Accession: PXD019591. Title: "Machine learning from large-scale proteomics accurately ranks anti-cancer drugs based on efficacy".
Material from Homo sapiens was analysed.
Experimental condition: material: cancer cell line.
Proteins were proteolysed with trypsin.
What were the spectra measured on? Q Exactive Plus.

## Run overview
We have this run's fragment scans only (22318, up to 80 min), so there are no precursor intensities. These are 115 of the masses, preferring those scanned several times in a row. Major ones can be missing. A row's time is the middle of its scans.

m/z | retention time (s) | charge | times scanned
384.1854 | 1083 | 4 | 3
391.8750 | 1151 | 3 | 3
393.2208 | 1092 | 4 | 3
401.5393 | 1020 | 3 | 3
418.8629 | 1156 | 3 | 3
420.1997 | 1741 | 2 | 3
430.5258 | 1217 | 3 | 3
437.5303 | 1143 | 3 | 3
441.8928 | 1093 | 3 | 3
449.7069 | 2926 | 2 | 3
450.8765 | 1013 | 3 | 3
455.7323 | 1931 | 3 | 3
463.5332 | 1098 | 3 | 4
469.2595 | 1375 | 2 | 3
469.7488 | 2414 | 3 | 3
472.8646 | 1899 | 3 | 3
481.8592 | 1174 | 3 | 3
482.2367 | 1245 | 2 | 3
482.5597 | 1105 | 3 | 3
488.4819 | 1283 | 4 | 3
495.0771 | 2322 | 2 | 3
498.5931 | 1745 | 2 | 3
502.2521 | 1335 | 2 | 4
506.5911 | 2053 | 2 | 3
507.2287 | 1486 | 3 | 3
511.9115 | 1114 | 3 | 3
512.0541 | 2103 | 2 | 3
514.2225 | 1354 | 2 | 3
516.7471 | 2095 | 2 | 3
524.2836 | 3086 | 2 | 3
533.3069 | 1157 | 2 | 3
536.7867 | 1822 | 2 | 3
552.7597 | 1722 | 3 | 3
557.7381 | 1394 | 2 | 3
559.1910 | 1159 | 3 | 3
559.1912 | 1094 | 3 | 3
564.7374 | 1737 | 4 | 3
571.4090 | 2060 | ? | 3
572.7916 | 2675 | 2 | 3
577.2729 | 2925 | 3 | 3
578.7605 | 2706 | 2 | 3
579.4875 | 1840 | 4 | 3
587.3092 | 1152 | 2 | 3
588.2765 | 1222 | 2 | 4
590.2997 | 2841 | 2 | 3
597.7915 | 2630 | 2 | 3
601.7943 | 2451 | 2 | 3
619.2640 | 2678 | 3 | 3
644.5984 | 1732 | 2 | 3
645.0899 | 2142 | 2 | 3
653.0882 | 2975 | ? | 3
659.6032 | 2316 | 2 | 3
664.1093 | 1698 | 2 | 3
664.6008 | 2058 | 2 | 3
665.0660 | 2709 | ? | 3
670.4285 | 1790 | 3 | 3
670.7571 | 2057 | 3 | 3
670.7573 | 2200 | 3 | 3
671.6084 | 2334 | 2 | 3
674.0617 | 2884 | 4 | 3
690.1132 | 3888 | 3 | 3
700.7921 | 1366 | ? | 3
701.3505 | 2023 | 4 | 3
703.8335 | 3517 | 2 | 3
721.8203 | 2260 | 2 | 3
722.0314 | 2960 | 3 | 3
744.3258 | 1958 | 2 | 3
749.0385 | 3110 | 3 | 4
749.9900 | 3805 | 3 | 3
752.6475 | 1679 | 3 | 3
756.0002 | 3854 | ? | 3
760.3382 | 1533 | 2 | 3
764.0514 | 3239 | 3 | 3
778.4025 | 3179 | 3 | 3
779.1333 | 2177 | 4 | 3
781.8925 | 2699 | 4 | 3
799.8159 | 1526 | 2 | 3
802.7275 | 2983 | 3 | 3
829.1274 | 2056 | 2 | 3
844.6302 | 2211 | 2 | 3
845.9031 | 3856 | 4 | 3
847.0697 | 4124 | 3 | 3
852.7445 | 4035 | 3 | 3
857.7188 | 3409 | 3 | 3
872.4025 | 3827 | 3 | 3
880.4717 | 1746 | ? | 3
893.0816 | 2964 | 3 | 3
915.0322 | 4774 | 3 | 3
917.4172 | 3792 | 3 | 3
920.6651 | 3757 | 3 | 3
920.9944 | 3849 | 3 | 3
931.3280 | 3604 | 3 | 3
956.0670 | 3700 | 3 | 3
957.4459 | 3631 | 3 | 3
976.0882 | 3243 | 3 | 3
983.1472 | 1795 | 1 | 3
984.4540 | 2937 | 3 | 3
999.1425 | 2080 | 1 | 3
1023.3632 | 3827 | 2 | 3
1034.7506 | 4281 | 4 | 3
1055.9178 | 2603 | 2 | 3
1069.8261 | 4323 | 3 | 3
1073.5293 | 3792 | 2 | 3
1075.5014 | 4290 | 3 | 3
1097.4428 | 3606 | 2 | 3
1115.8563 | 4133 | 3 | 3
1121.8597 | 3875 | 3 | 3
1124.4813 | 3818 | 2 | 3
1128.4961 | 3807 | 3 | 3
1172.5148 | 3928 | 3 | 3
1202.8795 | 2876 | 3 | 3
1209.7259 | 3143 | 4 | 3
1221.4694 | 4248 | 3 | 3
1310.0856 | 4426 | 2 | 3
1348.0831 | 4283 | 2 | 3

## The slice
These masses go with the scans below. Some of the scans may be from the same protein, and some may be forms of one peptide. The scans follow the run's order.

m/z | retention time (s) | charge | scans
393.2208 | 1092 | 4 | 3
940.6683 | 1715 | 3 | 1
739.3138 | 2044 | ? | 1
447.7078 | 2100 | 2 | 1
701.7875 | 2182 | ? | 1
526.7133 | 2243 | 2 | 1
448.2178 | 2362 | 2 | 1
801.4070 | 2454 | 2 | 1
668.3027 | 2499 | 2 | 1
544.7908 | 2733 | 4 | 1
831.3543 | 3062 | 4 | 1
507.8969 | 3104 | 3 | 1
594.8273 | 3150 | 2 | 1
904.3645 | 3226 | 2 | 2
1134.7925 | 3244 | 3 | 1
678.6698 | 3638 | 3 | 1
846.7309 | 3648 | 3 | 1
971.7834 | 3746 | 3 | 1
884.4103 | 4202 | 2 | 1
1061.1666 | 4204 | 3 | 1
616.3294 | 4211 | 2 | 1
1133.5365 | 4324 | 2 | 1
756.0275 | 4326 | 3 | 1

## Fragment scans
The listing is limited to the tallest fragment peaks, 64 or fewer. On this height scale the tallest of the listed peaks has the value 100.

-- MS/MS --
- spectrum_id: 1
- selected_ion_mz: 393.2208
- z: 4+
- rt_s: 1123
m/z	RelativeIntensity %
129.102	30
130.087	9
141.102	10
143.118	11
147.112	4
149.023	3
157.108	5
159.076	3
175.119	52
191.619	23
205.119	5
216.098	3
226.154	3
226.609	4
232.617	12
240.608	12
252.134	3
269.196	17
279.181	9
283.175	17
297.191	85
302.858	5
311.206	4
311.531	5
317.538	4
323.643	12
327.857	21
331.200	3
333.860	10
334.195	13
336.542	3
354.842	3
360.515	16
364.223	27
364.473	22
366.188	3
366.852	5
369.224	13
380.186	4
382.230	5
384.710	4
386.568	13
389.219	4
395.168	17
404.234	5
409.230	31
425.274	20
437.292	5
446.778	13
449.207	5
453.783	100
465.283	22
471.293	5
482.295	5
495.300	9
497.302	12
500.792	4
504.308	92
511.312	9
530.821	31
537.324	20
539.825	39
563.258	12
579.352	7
Potential peptides: unassigned

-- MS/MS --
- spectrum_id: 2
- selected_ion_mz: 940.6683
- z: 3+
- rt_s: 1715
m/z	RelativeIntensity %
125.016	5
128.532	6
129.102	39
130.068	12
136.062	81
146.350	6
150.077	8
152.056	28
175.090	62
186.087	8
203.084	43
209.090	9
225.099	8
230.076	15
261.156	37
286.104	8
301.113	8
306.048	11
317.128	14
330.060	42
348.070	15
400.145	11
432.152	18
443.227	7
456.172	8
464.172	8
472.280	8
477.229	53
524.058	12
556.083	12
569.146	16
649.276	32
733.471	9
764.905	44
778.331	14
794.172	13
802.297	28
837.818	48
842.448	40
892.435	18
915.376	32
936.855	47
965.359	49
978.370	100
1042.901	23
Potential peptides:
- MANDSTETS[+79.9663]EAGEEEEDHEGDSENK [70%]
- MANDST[+79.9663]ETSEAGEEEEDHEGDSENK [5%]
- MANDS[+79.9663]TETSEAGEEEEDHEGDSENK [5%]
- MANDSTET[+79.9663]SEAGEEEEDHEGDSENK [5%]
These differ only in where the modification sits.
Source protein: Synaptic vesicle membrane protein VAT-1 homolog-like (VAT1L, Q9HCJ6)
What each peak is (top candidate):
mz,ion
175.090,a2
477.229,y4
837.818,y15^2
936.855,y17-H3PO4^2
203.084,b2
129.102,y1-H2O
261.156,y2
649.276,y6
915.376,y8
802.297,y14^2
432.152,b4
317.128,b3
301.113,internal AND

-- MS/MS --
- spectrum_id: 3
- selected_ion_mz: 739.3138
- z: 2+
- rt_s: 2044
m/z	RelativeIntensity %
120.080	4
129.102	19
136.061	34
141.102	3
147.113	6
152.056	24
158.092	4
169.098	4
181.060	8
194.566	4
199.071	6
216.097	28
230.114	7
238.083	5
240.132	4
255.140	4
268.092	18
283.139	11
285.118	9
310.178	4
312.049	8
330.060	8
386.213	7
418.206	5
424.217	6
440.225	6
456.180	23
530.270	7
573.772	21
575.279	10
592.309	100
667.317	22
Potential peptides:
- SQSTTS[+79.9663]DVPANYK [30%]
- SQS[+79.9663]TTSDVPANYK [30%]
- SQSTT[+79.9663]SDVPANYK [20%]
- SQST[+79.9663]TSDVPANYK [10%]
These differ only in where the modification sits.
Source protein: TBC1 domain family member 22B (TBC1D22B, Q9NU19)
What each peak is (top candidate):
mz,ion
592.309,y5
216.097,b2
129.102,y1-H2O
283.139,internal PAN
575.279,y5-NH3
285.118,b3-H2O
199.071,b2-NH3
424.217,y3
147.113,y1
310.178,y2

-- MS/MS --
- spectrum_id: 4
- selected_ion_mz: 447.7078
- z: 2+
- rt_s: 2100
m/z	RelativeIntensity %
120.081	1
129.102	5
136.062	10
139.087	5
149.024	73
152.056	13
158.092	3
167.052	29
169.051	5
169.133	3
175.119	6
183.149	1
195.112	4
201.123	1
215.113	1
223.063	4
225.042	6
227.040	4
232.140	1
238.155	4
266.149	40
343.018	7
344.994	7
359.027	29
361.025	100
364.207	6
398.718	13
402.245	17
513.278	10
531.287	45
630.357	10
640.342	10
Potential peptides:
- S[+79.9663]PVEGLGR [99%]
Source protein: U5 small nuclear ribonucleoprotein TSSC4 (TSSC4, Q9Y5U2)
What each peak is:
mz,ion
531.287,y5
266.149,y5^2
402.245,y4
398.718,precursor-H3PO4^2
630.357,y6
513.278,y5-H2O
364.207,y7^2
175.119,y1
158.092,y1-NH3
215.113,y2-NH3
232.140,y2

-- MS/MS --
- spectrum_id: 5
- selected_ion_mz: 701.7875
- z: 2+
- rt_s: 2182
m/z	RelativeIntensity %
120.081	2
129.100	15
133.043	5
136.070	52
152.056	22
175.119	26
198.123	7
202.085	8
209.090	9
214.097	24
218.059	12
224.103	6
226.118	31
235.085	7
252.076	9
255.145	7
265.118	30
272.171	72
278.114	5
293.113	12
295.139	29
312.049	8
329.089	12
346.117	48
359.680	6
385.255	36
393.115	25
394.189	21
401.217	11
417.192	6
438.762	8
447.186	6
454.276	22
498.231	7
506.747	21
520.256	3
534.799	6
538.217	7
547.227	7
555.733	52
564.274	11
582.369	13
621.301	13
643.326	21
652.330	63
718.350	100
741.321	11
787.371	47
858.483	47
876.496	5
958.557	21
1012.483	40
Potential peptides:
- YEPQS[+79.9663]PGYEPR [99%]
Source protein: Zinc finger protein 768 (ZNF768, Q9H5H4)
What each peak is:
mz,ion
718.350,y6
272.171,y2
555.733,y9^2
787.371,y7-H3PO4
1012.483,y9-H3PO4
226.118,internal PQ
265.118,a2
175.119,y1
393.115,internal PQS[+79.9663]
394.189,y7-H3PO4^2
506.747,y9-H3PO4^2
621.301,y5
293.113,b2
401.217,y3
564.274,y4
741.321,b7-H3PO4
255.145,y2-NH3
198.123,internal PQ-CO
547.227,y9-NH3^2
447.186,internal PGYE
359.680,y6^2

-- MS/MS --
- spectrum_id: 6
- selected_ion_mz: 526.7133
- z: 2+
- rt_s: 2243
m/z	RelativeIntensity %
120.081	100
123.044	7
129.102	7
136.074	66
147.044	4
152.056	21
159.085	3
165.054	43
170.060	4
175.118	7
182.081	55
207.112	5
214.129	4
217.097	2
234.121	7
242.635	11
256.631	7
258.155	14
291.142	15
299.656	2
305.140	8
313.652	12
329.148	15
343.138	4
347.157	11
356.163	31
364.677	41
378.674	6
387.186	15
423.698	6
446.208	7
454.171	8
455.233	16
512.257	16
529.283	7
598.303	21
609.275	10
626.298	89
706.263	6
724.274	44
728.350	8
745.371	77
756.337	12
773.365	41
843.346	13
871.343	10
Potential peptides:
- RTQS[+79.9663]GNFY [98%]
Source protein: Liprin-beta-2 (PPFIBP2, Q8ND30)
What each peak is:
mz,ion
120.081,imm(F)
626.298,b6-H3PO4
136.074,imm(Y)
182.081,y1
724.274,b6
773.365,b7-H3PO4
455.233,b4-H3PO4
512.257,b5-H3PO4
387.186,b7-H3PO4^2
329.148,y2
258.155,b2
843.346,a7
313.652,b6-H3PO4^2
871.343,b7
256.631,b5-H3PO4^2
706.263,b6-H2O

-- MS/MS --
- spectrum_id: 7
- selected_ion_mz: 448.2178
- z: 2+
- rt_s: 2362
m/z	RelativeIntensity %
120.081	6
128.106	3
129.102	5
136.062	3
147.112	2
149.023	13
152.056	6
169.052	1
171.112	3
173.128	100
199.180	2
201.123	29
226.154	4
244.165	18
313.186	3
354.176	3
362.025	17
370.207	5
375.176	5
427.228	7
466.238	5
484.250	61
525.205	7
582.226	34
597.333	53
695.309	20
Potential peptides:
- SLLGGGS[+79.9663]PK [99%]
Source protein: Nipped-B-like protein (NIPBL, Q6KC79)
What each peak is:
mz,ion
173.128,a2
484.250,y6-H3PO4
597.333,y7-H3PO4
582.226,y6
201.123,b2
695.309,y7
244.165,y2
427.228,y5-H3PO4
525.205,y5
370.207,y4-H3PO4
129.102,y1-H2O
226.154,y2-H2O
313.186,y3-H3PO4
171.112,internal LG
147.112,y1

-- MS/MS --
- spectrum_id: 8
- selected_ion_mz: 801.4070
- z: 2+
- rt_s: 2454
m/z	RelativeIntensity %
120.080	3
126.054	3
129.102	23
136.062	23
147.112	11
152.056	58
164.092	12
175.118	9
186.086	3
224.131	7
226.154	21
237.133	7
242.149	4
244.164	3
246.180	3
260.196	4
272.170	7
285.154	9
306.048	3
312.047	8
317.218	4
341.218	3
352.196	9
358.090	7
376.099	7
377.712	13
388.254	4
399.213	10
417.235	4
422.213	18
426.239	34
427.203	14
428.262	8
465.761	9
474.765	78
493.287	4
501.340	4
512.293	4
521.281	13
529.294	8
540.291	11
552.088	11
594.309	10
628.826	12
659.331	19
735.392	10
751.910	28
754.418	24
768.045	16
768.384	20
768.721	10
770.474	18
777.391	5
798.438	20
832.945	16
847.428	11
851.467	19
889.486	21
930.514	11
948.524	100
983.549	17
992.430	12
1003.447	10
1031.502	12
Potential peptides:
- NAVHVSGS[+79.9663]PTALAAVK [50%]
- NAVHVS[+79.9663]GSPTALAAVK [50%]
These differ only in where the modification sits.
Source protein: Transcriptional regulator QRICH1 (QRICH1, Q2TAL8)
What each peak is (top candidate):
mz,ion
129.102,y1-H2O
659.331,y13^2
422.213,b4
770.474,y8
983.549,y11-H3PO4
521.281,b5
147.112,y1
594.309,b13-H3PO4^2
285.154,b3
388.254,y4
501.340,y5
493.287,a5
317.218,y3
186.086,b2
246.180,y2

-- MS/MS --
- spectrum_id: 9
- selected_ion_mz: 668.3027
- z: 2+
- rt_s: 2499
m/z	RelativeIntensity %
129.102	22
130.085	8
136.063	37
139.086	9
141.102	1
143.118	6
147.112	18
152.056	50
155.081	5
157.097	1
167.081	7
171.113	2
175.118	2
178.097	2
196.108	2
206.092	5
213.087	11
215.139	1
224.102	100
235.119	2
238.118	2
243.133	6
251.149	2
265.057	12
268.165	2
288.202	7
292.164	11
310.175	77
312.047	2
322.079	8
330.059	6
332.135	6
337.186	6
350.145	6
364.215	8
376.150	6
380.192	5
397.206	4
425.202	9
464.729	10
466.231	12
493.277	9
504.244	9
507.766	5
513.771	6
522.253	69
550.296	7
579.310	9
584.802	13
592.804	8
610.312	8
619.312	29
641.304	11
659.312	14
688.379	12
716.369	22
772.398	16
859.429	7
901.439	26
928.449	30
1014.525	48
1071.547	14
Potential peptides:
- S[+79.9663]PGLELHPDYK [99%]
Source protein: Deoxynucleoside triphosphate triphosphohydrolase SAMHD1 (SAMHD1, Q9Y3Z3)
What each peak is:
mz,ion
224.102,b3-H3PO4
310.175,y2
522.253,y4
1014.525,y8
928.449,b9-H3PO4
619.312,precursor-H3PO4^2
901.439,y7
129.102,y1-H2O
716.369,b7-H3PO4
147.112,y1
772.398,y6
1071.547,y9
659.312,y5
584.802,y10^2
265.057,b2
466.231,b5-H3PO4
641.304,y5-H2O
292.164,y2-H2O
213.087,internal PD
464.729,b9-H3PO4^2
504.244,y4-H2O
493.277,internal LELH
579.310,b6-H3PO4
425.202,y3
322.079,b3
130.085,y1-NH3
167.081,b2-H3PO4
376.150,internal PDY
243.133,internal LE
337.186,b4-H3PO4
350.145,internal HPD
143.118,internal GL-CO
155.081,internal PG
507.766,y8^2
380.192,internal ELH
397.206,internal PGLE
235.119,internal HP
171.113,internal GL
251.149,internal LH
268.165,internal PGL
215.139,internal LE-CO

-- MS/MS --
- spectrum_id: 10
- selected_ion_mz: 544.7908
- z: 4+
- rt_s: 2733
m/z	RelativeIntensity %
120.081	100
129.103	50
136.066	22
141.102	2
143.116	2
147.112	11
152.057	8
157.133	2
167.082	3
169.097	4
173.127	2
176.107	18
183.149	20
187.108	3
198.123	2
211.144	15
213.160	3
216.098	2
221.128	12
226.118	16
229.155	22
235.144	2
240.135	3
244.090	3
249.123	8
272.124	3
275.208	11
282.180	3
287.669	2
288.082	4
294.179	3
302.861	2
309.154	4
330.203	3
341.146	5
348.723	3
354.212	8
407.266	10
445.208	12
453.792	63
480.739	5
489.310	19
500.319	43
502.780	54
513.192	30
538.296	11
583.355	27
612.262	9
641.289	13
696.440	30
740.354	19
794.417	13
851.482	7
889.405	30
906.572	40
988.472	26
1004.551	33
Potential peptides:
- FTKPQDGDVIAPLIT[+79.9663]PQKK [99%]
Source protein: Deoxynucleoside triphosphate triphosphohydrolase SAMHD1 (SAMHD1, Q9Y3Z3)
What each peak is:
mz,ion
120.081,imm(F)
453.792,y8-H3PO4^2
502.780,y8^2
129.103,y1-H2O
500.319,y4
906.572,y8-H3PO4
1004.551,y8
696.440,y6-H3PO4
889.405,b8
513.192,internal PQDGD
583.355,y5-H3PO4
988.472,b9
183.149,internal PL-CO
489.310,y9-H3PO4^2
226.118,internal PQ
211.144,internal PL
794.417,y6
221.128,a2
445.208,b8^2
275.208,y2
147.112,y1
538.296,y9^2
612.262,internal PQDGDV
354.212,internal KPQ
249.123,b2
851.482,y16-H3PO4^2
341.146,internal PQD
288.082,internal DGD
169.097,internal AP
348.723,y6-H3PO4^2
272.124,internal GDV
282.180,internal IAP
213.160,internal VI
244.090,internal QD
198.123,internal PQ-CO
141.102,internal AP-CO
216.098,internal QD-CO

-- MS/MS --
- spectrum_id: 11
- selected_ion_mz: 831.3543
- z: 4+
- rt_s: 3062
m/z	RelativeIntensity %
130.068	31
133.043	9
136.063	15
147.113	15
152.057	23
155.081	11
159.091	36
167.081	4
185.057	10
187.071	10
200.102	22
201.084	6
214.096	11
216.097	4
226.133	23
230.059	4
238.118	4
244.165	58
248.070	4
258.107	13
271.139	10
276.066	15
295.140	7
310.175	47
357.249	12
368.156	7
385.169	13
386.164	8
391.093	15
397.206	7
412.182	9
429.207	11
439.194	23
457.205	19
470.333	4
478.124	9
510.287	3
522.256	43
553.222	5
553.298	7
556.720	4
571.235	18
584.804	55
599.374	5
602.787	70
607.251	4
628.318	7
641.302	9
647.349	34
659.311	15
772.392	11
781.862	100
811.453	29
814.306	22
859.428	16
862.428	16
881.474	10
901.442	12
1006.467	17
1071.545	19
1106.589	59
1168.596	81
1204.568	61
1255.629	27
Relative to scan 9, the neutral mass is about 1986.80 Da heavier. Recurring here: that scan's y1, y2, y4, y5, y6, y7, y9 and y10^2.
Potential peptides:
- C[+57.0215]DDSPRT[+79.9663]PSNTPSAEADWSPGLELHPDYK [70%]
- C[+57.0215]DDSPRTPS[+79.9663]NTPSAEADWSPGLELHPDYK [10%]
- C[+57.0215]DDS[+79.9663]PRTPSNTPSAEADWSPGLELHPDYK [10%]
- C[+57.0215]DDSPRTPSNT[+79.9663]PSAEADWSPGLELHPDYK [10%]
These differ only in where the modification sits.
Source protein: Deoxynucleoside triphosphate triphosphohydrolase SAMHD1 (SAMHD1, Q9Y3Z3)
What each peak is (top candidate):
mz,ion
1168.596,y10
584.804,y10^2
310.175,y2
522.256,y4
159.091,imm(W)
647.349,internal PGLELH
1255.629,y11
814.306,b7-H3PO4
1071.545,y9
571.235,internal PSAEAD
1006.467,y18^2
276.066,b2
391.093,b3
147.113,y1
659.311,y5
385.169,internal PSAE
901.442,y7
772.392,y6
478.124,b4
641.302,y5-H2O
133.043,a1
628.318,y11^2
397.206,internal PGLE
556.720,b10-H3PO4^2
607.251,b11-H3PO4^2
248.070,a2
510.287,internal PGLEL

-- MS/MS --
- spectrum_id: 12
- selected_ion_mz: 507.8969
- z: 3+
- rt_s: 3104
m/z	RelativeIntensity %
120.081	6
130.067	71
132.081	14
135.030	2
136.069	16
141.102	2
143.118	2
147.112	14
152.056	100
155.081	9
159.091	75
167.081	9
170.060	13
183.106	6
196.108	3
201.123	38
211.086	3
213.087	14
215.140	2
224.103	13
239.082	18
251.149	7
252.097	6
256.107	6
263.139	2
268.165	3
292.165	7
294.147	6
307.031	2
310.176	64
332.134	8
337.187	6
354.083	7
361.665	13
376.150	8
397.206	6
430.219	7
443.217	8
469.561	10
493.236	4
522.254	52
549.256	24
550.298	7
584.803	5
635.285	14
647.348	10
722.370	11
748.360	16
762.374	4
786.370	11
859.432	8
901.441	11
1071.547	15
Against scan 9, the neutral mass is about 186.08 Da heavier. Shared peaks include that scan's y1, y2, y4, y7, y9 and y10^2.
Potential peptides:
- WS[+79.9663]PGLELHPDYK [99%]
Source protein: Deoxynucleoside triphosphate triphosphohydrolase SAMHD1 (SAMHD1, Q9Y3Z3)
What each peak is:
mz,ion
159.091,imm(W)
310.176,y2
522.254,y4
1071.547,y9
147.112,y1
901.441,y7
647.348,internal PGLELH
376.150,internal PDY
292.165,y2-H2O
354.083,b2
397.206,internal PGLE
256.107,b2-H3PO4
584.803,y10^2
268.165,internal PGL

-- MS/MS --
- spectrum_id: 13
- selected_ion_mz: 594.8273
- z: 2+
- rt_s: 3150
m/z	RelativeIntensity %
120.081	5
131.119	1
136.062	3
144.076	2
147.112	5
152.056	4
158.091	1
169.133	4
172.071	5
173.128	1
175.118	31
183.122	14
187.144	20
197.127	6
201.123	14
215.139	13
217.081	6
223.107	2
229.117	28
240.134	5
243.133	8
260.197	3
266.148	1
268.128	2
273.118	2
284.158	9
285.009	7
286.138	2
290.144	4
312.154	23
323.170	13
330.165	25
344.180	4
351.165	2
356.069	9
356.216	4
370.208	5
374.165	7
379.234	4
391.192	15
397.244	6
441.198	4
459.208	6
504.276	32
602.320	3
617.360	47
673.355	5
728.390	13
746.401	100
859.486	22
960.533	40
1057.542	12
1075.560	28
Potential peptides:
- IDTIEIITDR [99%]
Source protein: Heterogeneous nuclear ribonucleoproteins A2/B1 (HNRNPA2B1, P22626)
What each peak is:
mz,ion
746.401,y6
617.360,y5
960.533,y8
504.276,y4
175.118,y1
1075.560,y9
229.117,b2
330.165,b3
312.154,b3-H2O
859.486,y7
187.144,internal TI-CO
391.192,y3
201.123,a2
728.390,y6-H2O
215.139,internal TI
1057.542,y9-H2O
243.133,internal IE
374.165,y3-NH3
217.081,internal DT
197.127,internal TI-H2O
459.208,internal DTIE
290.144,y2
344.180,internal TIE
356.216,internal IEI
273.118,y2-NH3
158.091,y1-NH3

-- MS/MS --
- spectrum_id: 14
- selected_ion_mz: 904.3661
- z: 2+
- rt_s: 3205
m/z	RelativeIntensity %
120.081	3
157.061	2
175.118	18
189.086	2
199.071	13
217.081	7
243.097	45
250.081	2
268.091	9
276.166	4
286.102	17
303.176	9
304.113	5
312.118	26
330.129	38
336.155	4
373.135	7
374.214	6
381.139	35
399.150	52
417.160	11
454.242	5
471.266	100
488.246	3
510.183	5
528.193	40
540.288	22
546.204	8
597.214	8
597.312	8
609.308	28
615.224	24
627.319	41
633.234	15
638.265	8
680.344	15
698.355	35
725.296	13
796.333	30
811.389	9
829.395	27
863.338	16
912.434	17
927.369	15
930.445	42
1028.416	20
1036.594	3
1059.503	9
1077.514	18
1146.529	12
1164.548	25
Potential peptides:
- [+42.0106]-AESSESFTMASS[+79.9663]PAQR [99%]
Source protein: DNA replication licensing factor MCM2 (MCM2, P49736)
What each peak is:
mz,ion
471.266,y4
399.150,b4-H2O
243.097,b2
930.445,y9-H3PO4
627.319,y6-H3PO4
528.193,b5-H2O
330.129,b3
698.355,y7-H3PO4
796.333,y7
829.395,y8-H3PO4
312.118,b3-H2O
1164.548,y11-H3PO4
615.224,b6-H2O
540.288,y5-H3PO4
1028.416,y9
1077.514,y10-H3PO4
175.118,y1
286.102,internal ESS-H2O
863.338,b8-H2O
927.369,y8
633.234,b6
199.071,internal ES-H2O
725.296,y6
417.160,b4
303.176,y2
546.204,b5
638.265,y5
217.081,internal ES
374.214,y3
304.113,internal ESS
454.242,y4-NH3
336.155,internal SFT
120.081,imm(F)
189.086,internal ES-CO

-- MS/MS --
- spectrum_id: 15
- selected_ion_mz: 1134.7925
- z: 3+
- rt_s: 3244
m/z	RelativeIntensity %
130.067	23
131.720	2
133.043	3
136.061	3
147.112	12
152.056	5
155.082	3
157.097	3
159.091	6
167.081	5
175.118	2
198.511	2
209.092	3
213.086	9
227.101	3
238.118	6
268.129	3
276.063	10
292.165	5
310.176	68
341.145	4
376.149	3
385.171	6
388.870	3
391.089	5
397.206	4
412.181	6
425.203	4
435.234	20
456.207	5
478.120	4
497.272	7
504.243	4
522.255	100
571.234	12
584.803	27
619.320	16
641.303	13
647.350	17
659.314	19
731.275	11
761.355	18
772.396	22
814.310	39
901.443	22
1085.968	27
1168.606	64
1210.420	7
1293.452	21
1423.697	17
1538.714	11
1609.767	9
Compared with scan 12, the neutral mass is about 1880.69 Da heavier. The peaks in common include scan 12's y1, y2, y4, y7 and y10^2.
Potential peptides:
- C[+57.0215]DDSPRT[+79.9663]PSNTPSAEADWS[+79.9663]PGLELHPDYK [90%]
Source protein: Deoxynucleoside triphosphate triphosphohydrolase SAMHD1 (SAMHD1, Q9Y3Z3)
What each peak is:
mz,ion
522.255,y4
310.176,y2
1168.606,y10
814.310,b7-H3PO4
584.803,y10^2
901.443,y7
772.396,y6
1293.452,b11-H2O
659.314,y5
647.350,internal PGLELH
1423.697,y12-H3PO4
619.320,y11-H3PO4^2
641.303,y5-H2O
571.234,internal PSAEAD
147.112,y1
731.275,b6
1538.714,y13-H3PO4
276.063,b2
213.086,internal PD
1609.767,y14-H3PO4
1210.420,b10
159.091,imm(W)
385.171,internal PSAE
391.089,b3
292.165,y2-H2O
456.207,internal PSAEA
504.243,y4-H2O
397.206,internal PGLE
425.203,y3
478.120,b4
376.149,internal PDY
133.043,a1
155.082,internal PG

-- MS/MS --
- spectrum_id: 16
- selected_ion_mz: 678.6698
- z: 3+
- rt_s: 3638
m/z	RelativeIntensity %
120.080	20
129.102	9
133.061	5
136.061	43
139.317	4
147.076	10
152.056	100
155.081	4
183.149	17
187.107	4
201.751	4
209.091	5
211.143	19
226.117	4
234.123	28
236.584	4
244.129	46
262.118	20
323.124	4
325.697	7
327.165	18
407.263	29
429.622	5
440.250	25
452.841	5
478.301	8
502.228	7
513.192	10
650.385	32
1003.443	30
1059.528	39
Potential peptides:
- NFTKPQDGDVIAPLIT[+79.9663]PQ [90%]
Source protein: Deoxynucleoside triphosphate triphosphohydrolase SAMHD1 (SAMHD1, Q9Y3Z3)
What each peak is:
mz,ion
244.129,y2
650.385,y6-H3PO4
1003.443,b9
234.123,a2
440.250,y4-H3PO4
120.080,imm(F)
262.118,b2
211.143,internal PL
327.165,y3-H3PO4
183.149,internal PL-CO
147.076,y1
513.192,internal PQDGD
502.228,b9^2
226.117,y2-H2O

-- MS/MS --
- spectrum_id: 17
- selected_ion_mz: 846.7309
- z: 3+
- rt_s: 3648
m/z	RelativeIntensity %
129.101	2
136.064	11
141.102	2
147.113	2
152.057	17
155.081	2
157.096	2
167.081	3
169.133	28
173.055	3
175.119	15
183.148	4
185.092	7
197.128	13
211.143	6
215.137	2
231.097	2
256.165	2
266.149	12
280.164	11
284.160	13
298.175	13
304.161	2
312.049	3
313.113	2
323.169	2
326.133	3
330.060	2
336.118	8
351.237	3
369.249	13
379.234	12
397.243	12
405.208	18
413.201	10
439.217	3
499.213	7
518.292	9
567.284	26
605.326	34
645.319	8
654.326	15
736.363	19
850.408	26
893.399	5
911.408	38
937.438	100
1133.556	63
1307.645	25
Potential peptides:
- LPSVPTVDSVS[+79.9663]QDPVSNMSITER [55%]
- LPSVPTVDS[+79.9663]VSQDPVSNMSITER [35%]
- LPSVPT[+79.9663]VDSVSQDPVSNMSITER [5%]
These differ only in where the modification sits.
Source protein: Lipopolysaccharide-responsive and beige-like anchor protein (LRBA, P50851)
What each peak is (top candidate):
mz,ion
937.438,y8
1133.556,y10
605.326,y5
169.133,internal VP-CO
850.408,y7
567.284,y10^2
1307.645,b13-H3PO4
736.363,y6
405.208,y3
175.119,y1
298.175,b3
284.160,internal PSV
369.249,a4
197.128,internal VP
379.234,b4-H2O
397.243,b4
266.149,internal PSV-H2O
280.164,b3-H2O
413.201,internal PTVD
518.292,y4
185.092,internal PS
211.143,b2
183.148,a2
167.081,internal PS-H2O
304.161,y2
231.097,internal TE
215.137,internal IT
157.096,internal PS-CO

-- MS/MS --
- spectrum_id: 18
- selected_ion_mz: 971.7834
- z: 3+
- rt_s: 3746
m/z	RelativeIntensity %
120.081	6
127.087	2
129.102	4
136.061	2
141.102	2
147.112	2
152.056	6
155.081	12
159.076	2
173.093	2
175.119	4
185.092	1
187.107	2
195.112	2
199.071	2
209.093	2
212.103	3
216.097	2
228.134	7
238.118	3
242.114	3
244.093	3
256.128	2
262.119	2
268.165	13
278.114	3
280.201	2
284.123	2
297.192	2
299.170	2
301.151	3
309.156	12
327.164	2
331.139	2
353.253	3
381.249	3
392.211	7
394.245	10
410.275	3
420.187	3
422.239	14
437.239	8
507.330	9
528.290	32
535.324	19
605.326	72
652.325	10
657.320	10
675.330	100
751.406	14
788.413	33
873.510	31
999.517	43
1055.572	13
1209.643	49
Potential peptides:
- QSPPLEVS[+79.9663]DGEADGLEPGPGLLPGETGSK [90%]
Source protein: Transcription factor PU.1 (SPI1, P17947)
What each peak is:
mz,ion
675.330,y7
605.326,y13^2
1209.643,y13
788.413,y8
528.290,y11^2
535.324,internal PGPGLL
422.239,internal PGPGL
751.406,b7
268.165,internal PGL
1055.572,y11
155.081,internal PG
309.156,internal PGPG
657.320,y7-H2O
652.325,b6
437.239,internal PPLE
392.211,y4
129.102,y1-H2O
244.093,internal ADG
381.249,internal PGLL
212.103,internal GPG
216.097,b2
127.087,internal PG-CO
195.112,internal PP
147.112,y1
284.123,internal EPG
199.071,b2-NH3
159.076,internal TG
185.092,internal SP

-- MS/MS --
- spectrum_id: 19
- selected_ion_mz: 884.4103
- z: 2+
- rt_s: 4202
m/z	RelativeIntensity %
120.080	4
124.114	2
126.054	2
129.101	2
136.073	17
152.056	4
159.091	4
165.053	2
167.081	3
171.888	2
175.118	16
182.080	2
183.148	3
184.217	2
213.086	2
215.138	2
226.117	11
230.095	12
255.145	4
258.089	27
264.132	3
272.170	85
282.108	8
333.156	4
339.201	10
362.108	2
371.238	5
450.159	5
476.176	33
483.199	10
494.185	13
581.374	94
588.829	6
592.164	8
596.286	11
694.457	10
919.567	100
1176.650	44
Potential peptides:
- [-17.0265]-QTS[+79.9663]PDPC[+57.0215]PQLPLVPR [98%]
Source protein: Endoribonuclease ZC3H12A (ZC3H12A, Q5D1E8)
What each peak is:
mz,ion
919.567,y8
581.374,y5
272.170,y2
1176.650,y10
258.089,internal PC[+57.0215]
175.118,y1
494.185,b5-H3PO4
230.095,internal PC[+57.0215]-CO
226.117,internal PQ
596.286,internal PC[+57.0215]PQL
483.199,internal PC[+57.0215]PQ
694.457,y6
339.201,internal PQL
592.164,b5
282.108,b3-H3PO4
588.829,y10^2
371.238,y3
255.145,y2-NH3
213.086,b2

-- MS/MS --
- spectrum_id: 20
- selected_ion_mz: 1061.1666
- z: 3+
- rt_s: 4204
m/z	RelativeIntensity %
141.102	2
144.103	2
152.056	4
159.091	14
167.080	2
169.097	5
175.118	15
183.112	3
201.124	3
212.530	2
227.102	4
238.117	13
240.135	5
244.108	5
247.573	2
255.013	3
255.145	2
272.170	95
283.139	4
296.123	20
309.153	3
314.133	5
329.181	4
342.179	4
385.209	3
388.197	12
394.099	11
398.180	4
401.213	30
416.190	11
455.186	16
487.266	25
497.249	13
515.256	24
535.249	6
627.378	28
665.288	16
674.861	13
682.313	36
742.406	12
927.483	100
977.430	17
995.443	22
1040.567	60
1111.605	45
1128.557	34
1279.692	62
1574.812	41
Potential peptides:
- VTAGWPSEPGQGDLNPES[+79.9663]PAALGQDLLEPR [99%]
Source protein: Ras-responsive element-binding protein 1 (RREB1, Q92766)
What each peak is:
mz,ion
927.483,y8
272.170,y2
1279.692,y12
1040.567,y9
1111.605,y10
1574.812,y15-H3PO4
1128.557,y22-H3PO4^2
401.213,y3
627.378,y5
487.266,a5
515.256,b5
296.123,internal PSE-H2O
455.186,internal PGQGD
175.118,y1
159.091,imm(W)
497.249,b5-H2O
674.861,y13-H3PO4^2
742.406,y6
394.099,internal PES[+79.9663]
416.190,internal TAGW
244.108,internal GW
169.097,internal PA
314.133,internal PSE
240.135,internal PAA
283.139,internal PGQ
227.102,internal EP
329.181,b4
201.124,b2
183.112,b2-H2O
255.145,y2-NH3
141.102,internal PA-CO

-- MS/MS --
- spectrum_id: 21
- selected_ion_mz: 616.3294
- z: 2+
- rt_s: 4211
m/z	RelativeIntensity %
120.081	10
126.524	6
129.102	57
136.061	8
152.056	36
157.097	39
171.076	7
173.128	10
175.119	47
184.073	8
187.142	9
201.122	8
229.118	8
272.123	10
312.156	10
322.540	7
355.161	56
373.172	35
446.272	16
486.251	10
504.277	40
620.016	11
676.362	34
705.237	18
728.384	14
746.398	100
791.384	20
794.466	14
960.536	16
Relative to scan 13, the neutral mass is about 43.00 Da heavier. Shared peaks include scan 13's y1, y4, y6 and y8. Moved by the same mass: scan 13's b2 to 272.123, b3 to 373.172.
Potential peptides:
- [+43.0058]-IDTIEIITDR [90%]
Source protein: Heterogeneous nuclear ribonucleoproteins A2/B1 (HNRNPA2B1, P22626)
What each peak is:
mz,ion
746.398,y6
129.102,a1
355.161,b3-H2O
175.119,y1
504.277,y4
157.097,b1
373.172,b3
960.536,y8
728.384,b6
272.123,b2
486.251,b4

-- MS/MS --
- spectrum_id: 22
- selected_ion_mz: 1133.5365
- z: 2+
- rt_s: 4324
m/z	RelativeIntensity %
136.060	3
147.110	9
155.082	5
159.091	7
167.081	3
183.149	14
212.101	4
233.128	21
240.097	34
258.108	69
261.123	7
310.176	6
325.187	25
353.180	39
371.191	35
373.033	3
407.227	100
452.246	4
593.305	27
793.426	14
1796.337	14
Potential peptides:
- EQIVGPLES[+79.9663]PVEDSLWPYK [90%]
Source protein: Deoxynucleoside triphosphate triphosphohydrolase SAMHD1 (SAMHD1, Q9Y3Z3)
What each peak is:
mz,ion
407.227,y3
258.108,b2
353.180,b3-H2O
371.191,b3
240.097,b2-H2O
593.305,y4
233.128,internal PY-CO
793.426,y6
261.123,internal PY
159.091,imm(W)
310.176,y2
155.082,internal GP
452.246,b4-H2O

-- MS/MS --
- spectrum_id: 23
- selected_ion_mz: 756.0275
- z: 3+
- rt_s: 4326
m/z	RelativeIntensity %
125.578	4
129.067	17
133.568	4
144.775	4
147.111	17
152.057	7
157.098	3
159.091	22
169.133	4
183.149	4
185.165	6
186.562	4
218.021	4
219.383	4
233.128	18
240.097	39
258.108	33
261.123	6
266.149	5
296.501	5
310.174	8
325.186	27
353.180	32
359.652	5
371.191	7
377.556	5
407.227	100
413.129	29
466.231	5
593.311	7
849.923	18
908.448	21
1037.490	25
Same neutral mass as scan 22, in a different charge state and at about the same time. Recurring here: scan 22's b2, b3, y2, y3 and y4.
Potential peptides:
- EQIVGPLES[+79.9663]PVEDSLWPYK [99%]
Source protein: Deoxynucleoside triphosphate triphosphohydrolase SAMHD1 (SAMHD1, Q9Y3Z3)
What each peak is:
mz,ion
407.227,y3
240.097,b2-H2O
258.108,b2
353.180,b3-H2O
1037.490,y8
159.091,imm(W)
908.448,y7
849.923,y15-H3PO4^2
233.128,internal PY-CO
147.111,y1
310.174,y2
371.191,b3
593.311,y4
261.123,internal PY
157.098,internal VG

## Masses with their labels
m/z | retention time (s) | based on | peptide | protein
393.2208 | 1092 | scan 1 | not assigned | -
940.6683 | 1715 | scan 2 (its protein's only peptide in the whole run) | MANDSTETS[+79.9663]EAGEEEEDHEGDSENK (site uncertain) | VAT1L (rests on one peptide)
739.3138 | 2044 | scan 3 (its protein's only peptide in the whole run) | SQSTTS[+79.9663]DVPANYK (site uncertain) | TBC1D22B (rests on one peptide)
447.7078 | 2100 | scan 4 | S[+79.9663]PVEGLGR | TSSC4
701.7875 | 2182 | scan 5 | YEPQS[+79.9663]PGYEPR | ZNF768
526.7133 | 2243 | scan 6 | RTQS[+79.9663]GNFY | PPFIBP2
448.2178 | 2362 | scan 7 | SLLGGGS[+79.9663]PK | NIPBL
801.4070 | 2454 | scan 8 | NAVHVSGS[+79.9663]PTALAAVK (site uncertain) | QRICH1
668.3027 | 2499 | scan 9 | S[+79.9663]PGLELHPDYK | SAMHD1
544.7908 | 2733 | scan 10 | FTKPQDGDVIAPLIT[+79.9663]PQKK | SAMHD1
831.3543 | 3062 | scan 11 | C[+57.0215]DDSPRT[+79.9663]PSNTPSAEADWSPGLELHPDYK (site uncertain) | SAMHD1
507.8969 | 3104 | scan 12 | WS[+79.9663]PGLELHPDYK | SAMHD1
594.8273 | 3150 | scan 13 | IDTIEIITDR | HNRNPA2B1
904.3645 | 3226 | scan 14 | [+42.0106]-AESSESFTMASS[+79.9663]PAQR | MCM2
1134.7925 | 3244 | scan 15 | C[+57.0215]DDSPRT[+79.9663]PSNTPSAEADWS[+79.9663]PGLELHPDYK | SAMHD1
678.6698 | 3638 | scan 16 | NFTKPQDGDVIAPLIT[+79.9663]PQ | SAMHD1
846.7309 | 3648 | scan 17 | LPSVPTVDSVS[+79.9663]QDPVSNMSITER (site uncertain) | LRBA
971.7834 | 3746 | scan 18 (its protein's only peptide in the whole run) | QSPPLEVS[+79.9663]DGEADGLEPGPGLLPGETGSK | SPI1 (rests on one peptide)
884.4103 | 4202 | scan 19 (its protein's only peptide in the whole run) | [-17.0265]-QTS[+79.9663]PDPC[+57.0215]PQLPLVPR | ZC3H12A (rests on one peptide)
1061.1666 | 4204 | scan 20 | VTAGWPSEPGQGDLNPES[+79.9663]PAALGQDLLEPR | RREB1
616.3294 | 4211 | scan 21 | [+43.0058]-IDTIEIITDR | HNRNPA2B1
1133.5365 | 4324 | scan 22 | EQIVGPLES[+79.9663]PVEDSLWPYK | SAMHD1
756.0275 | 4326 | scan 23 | EQIVGPLES[+79.9663]PVEDSLWPYK | SAMHD1

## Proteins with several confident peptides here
- Scans 9, 10, 11, 12, 15, 16, 22 and 23: 6 peptides of Deoxynucleoside triphosphate triphosphohydrolase SAMHD1 (SAMHD1, Q9Y3Z3). These scans cover residues 15-43, 270-288 and 577-596 of its 626 residues.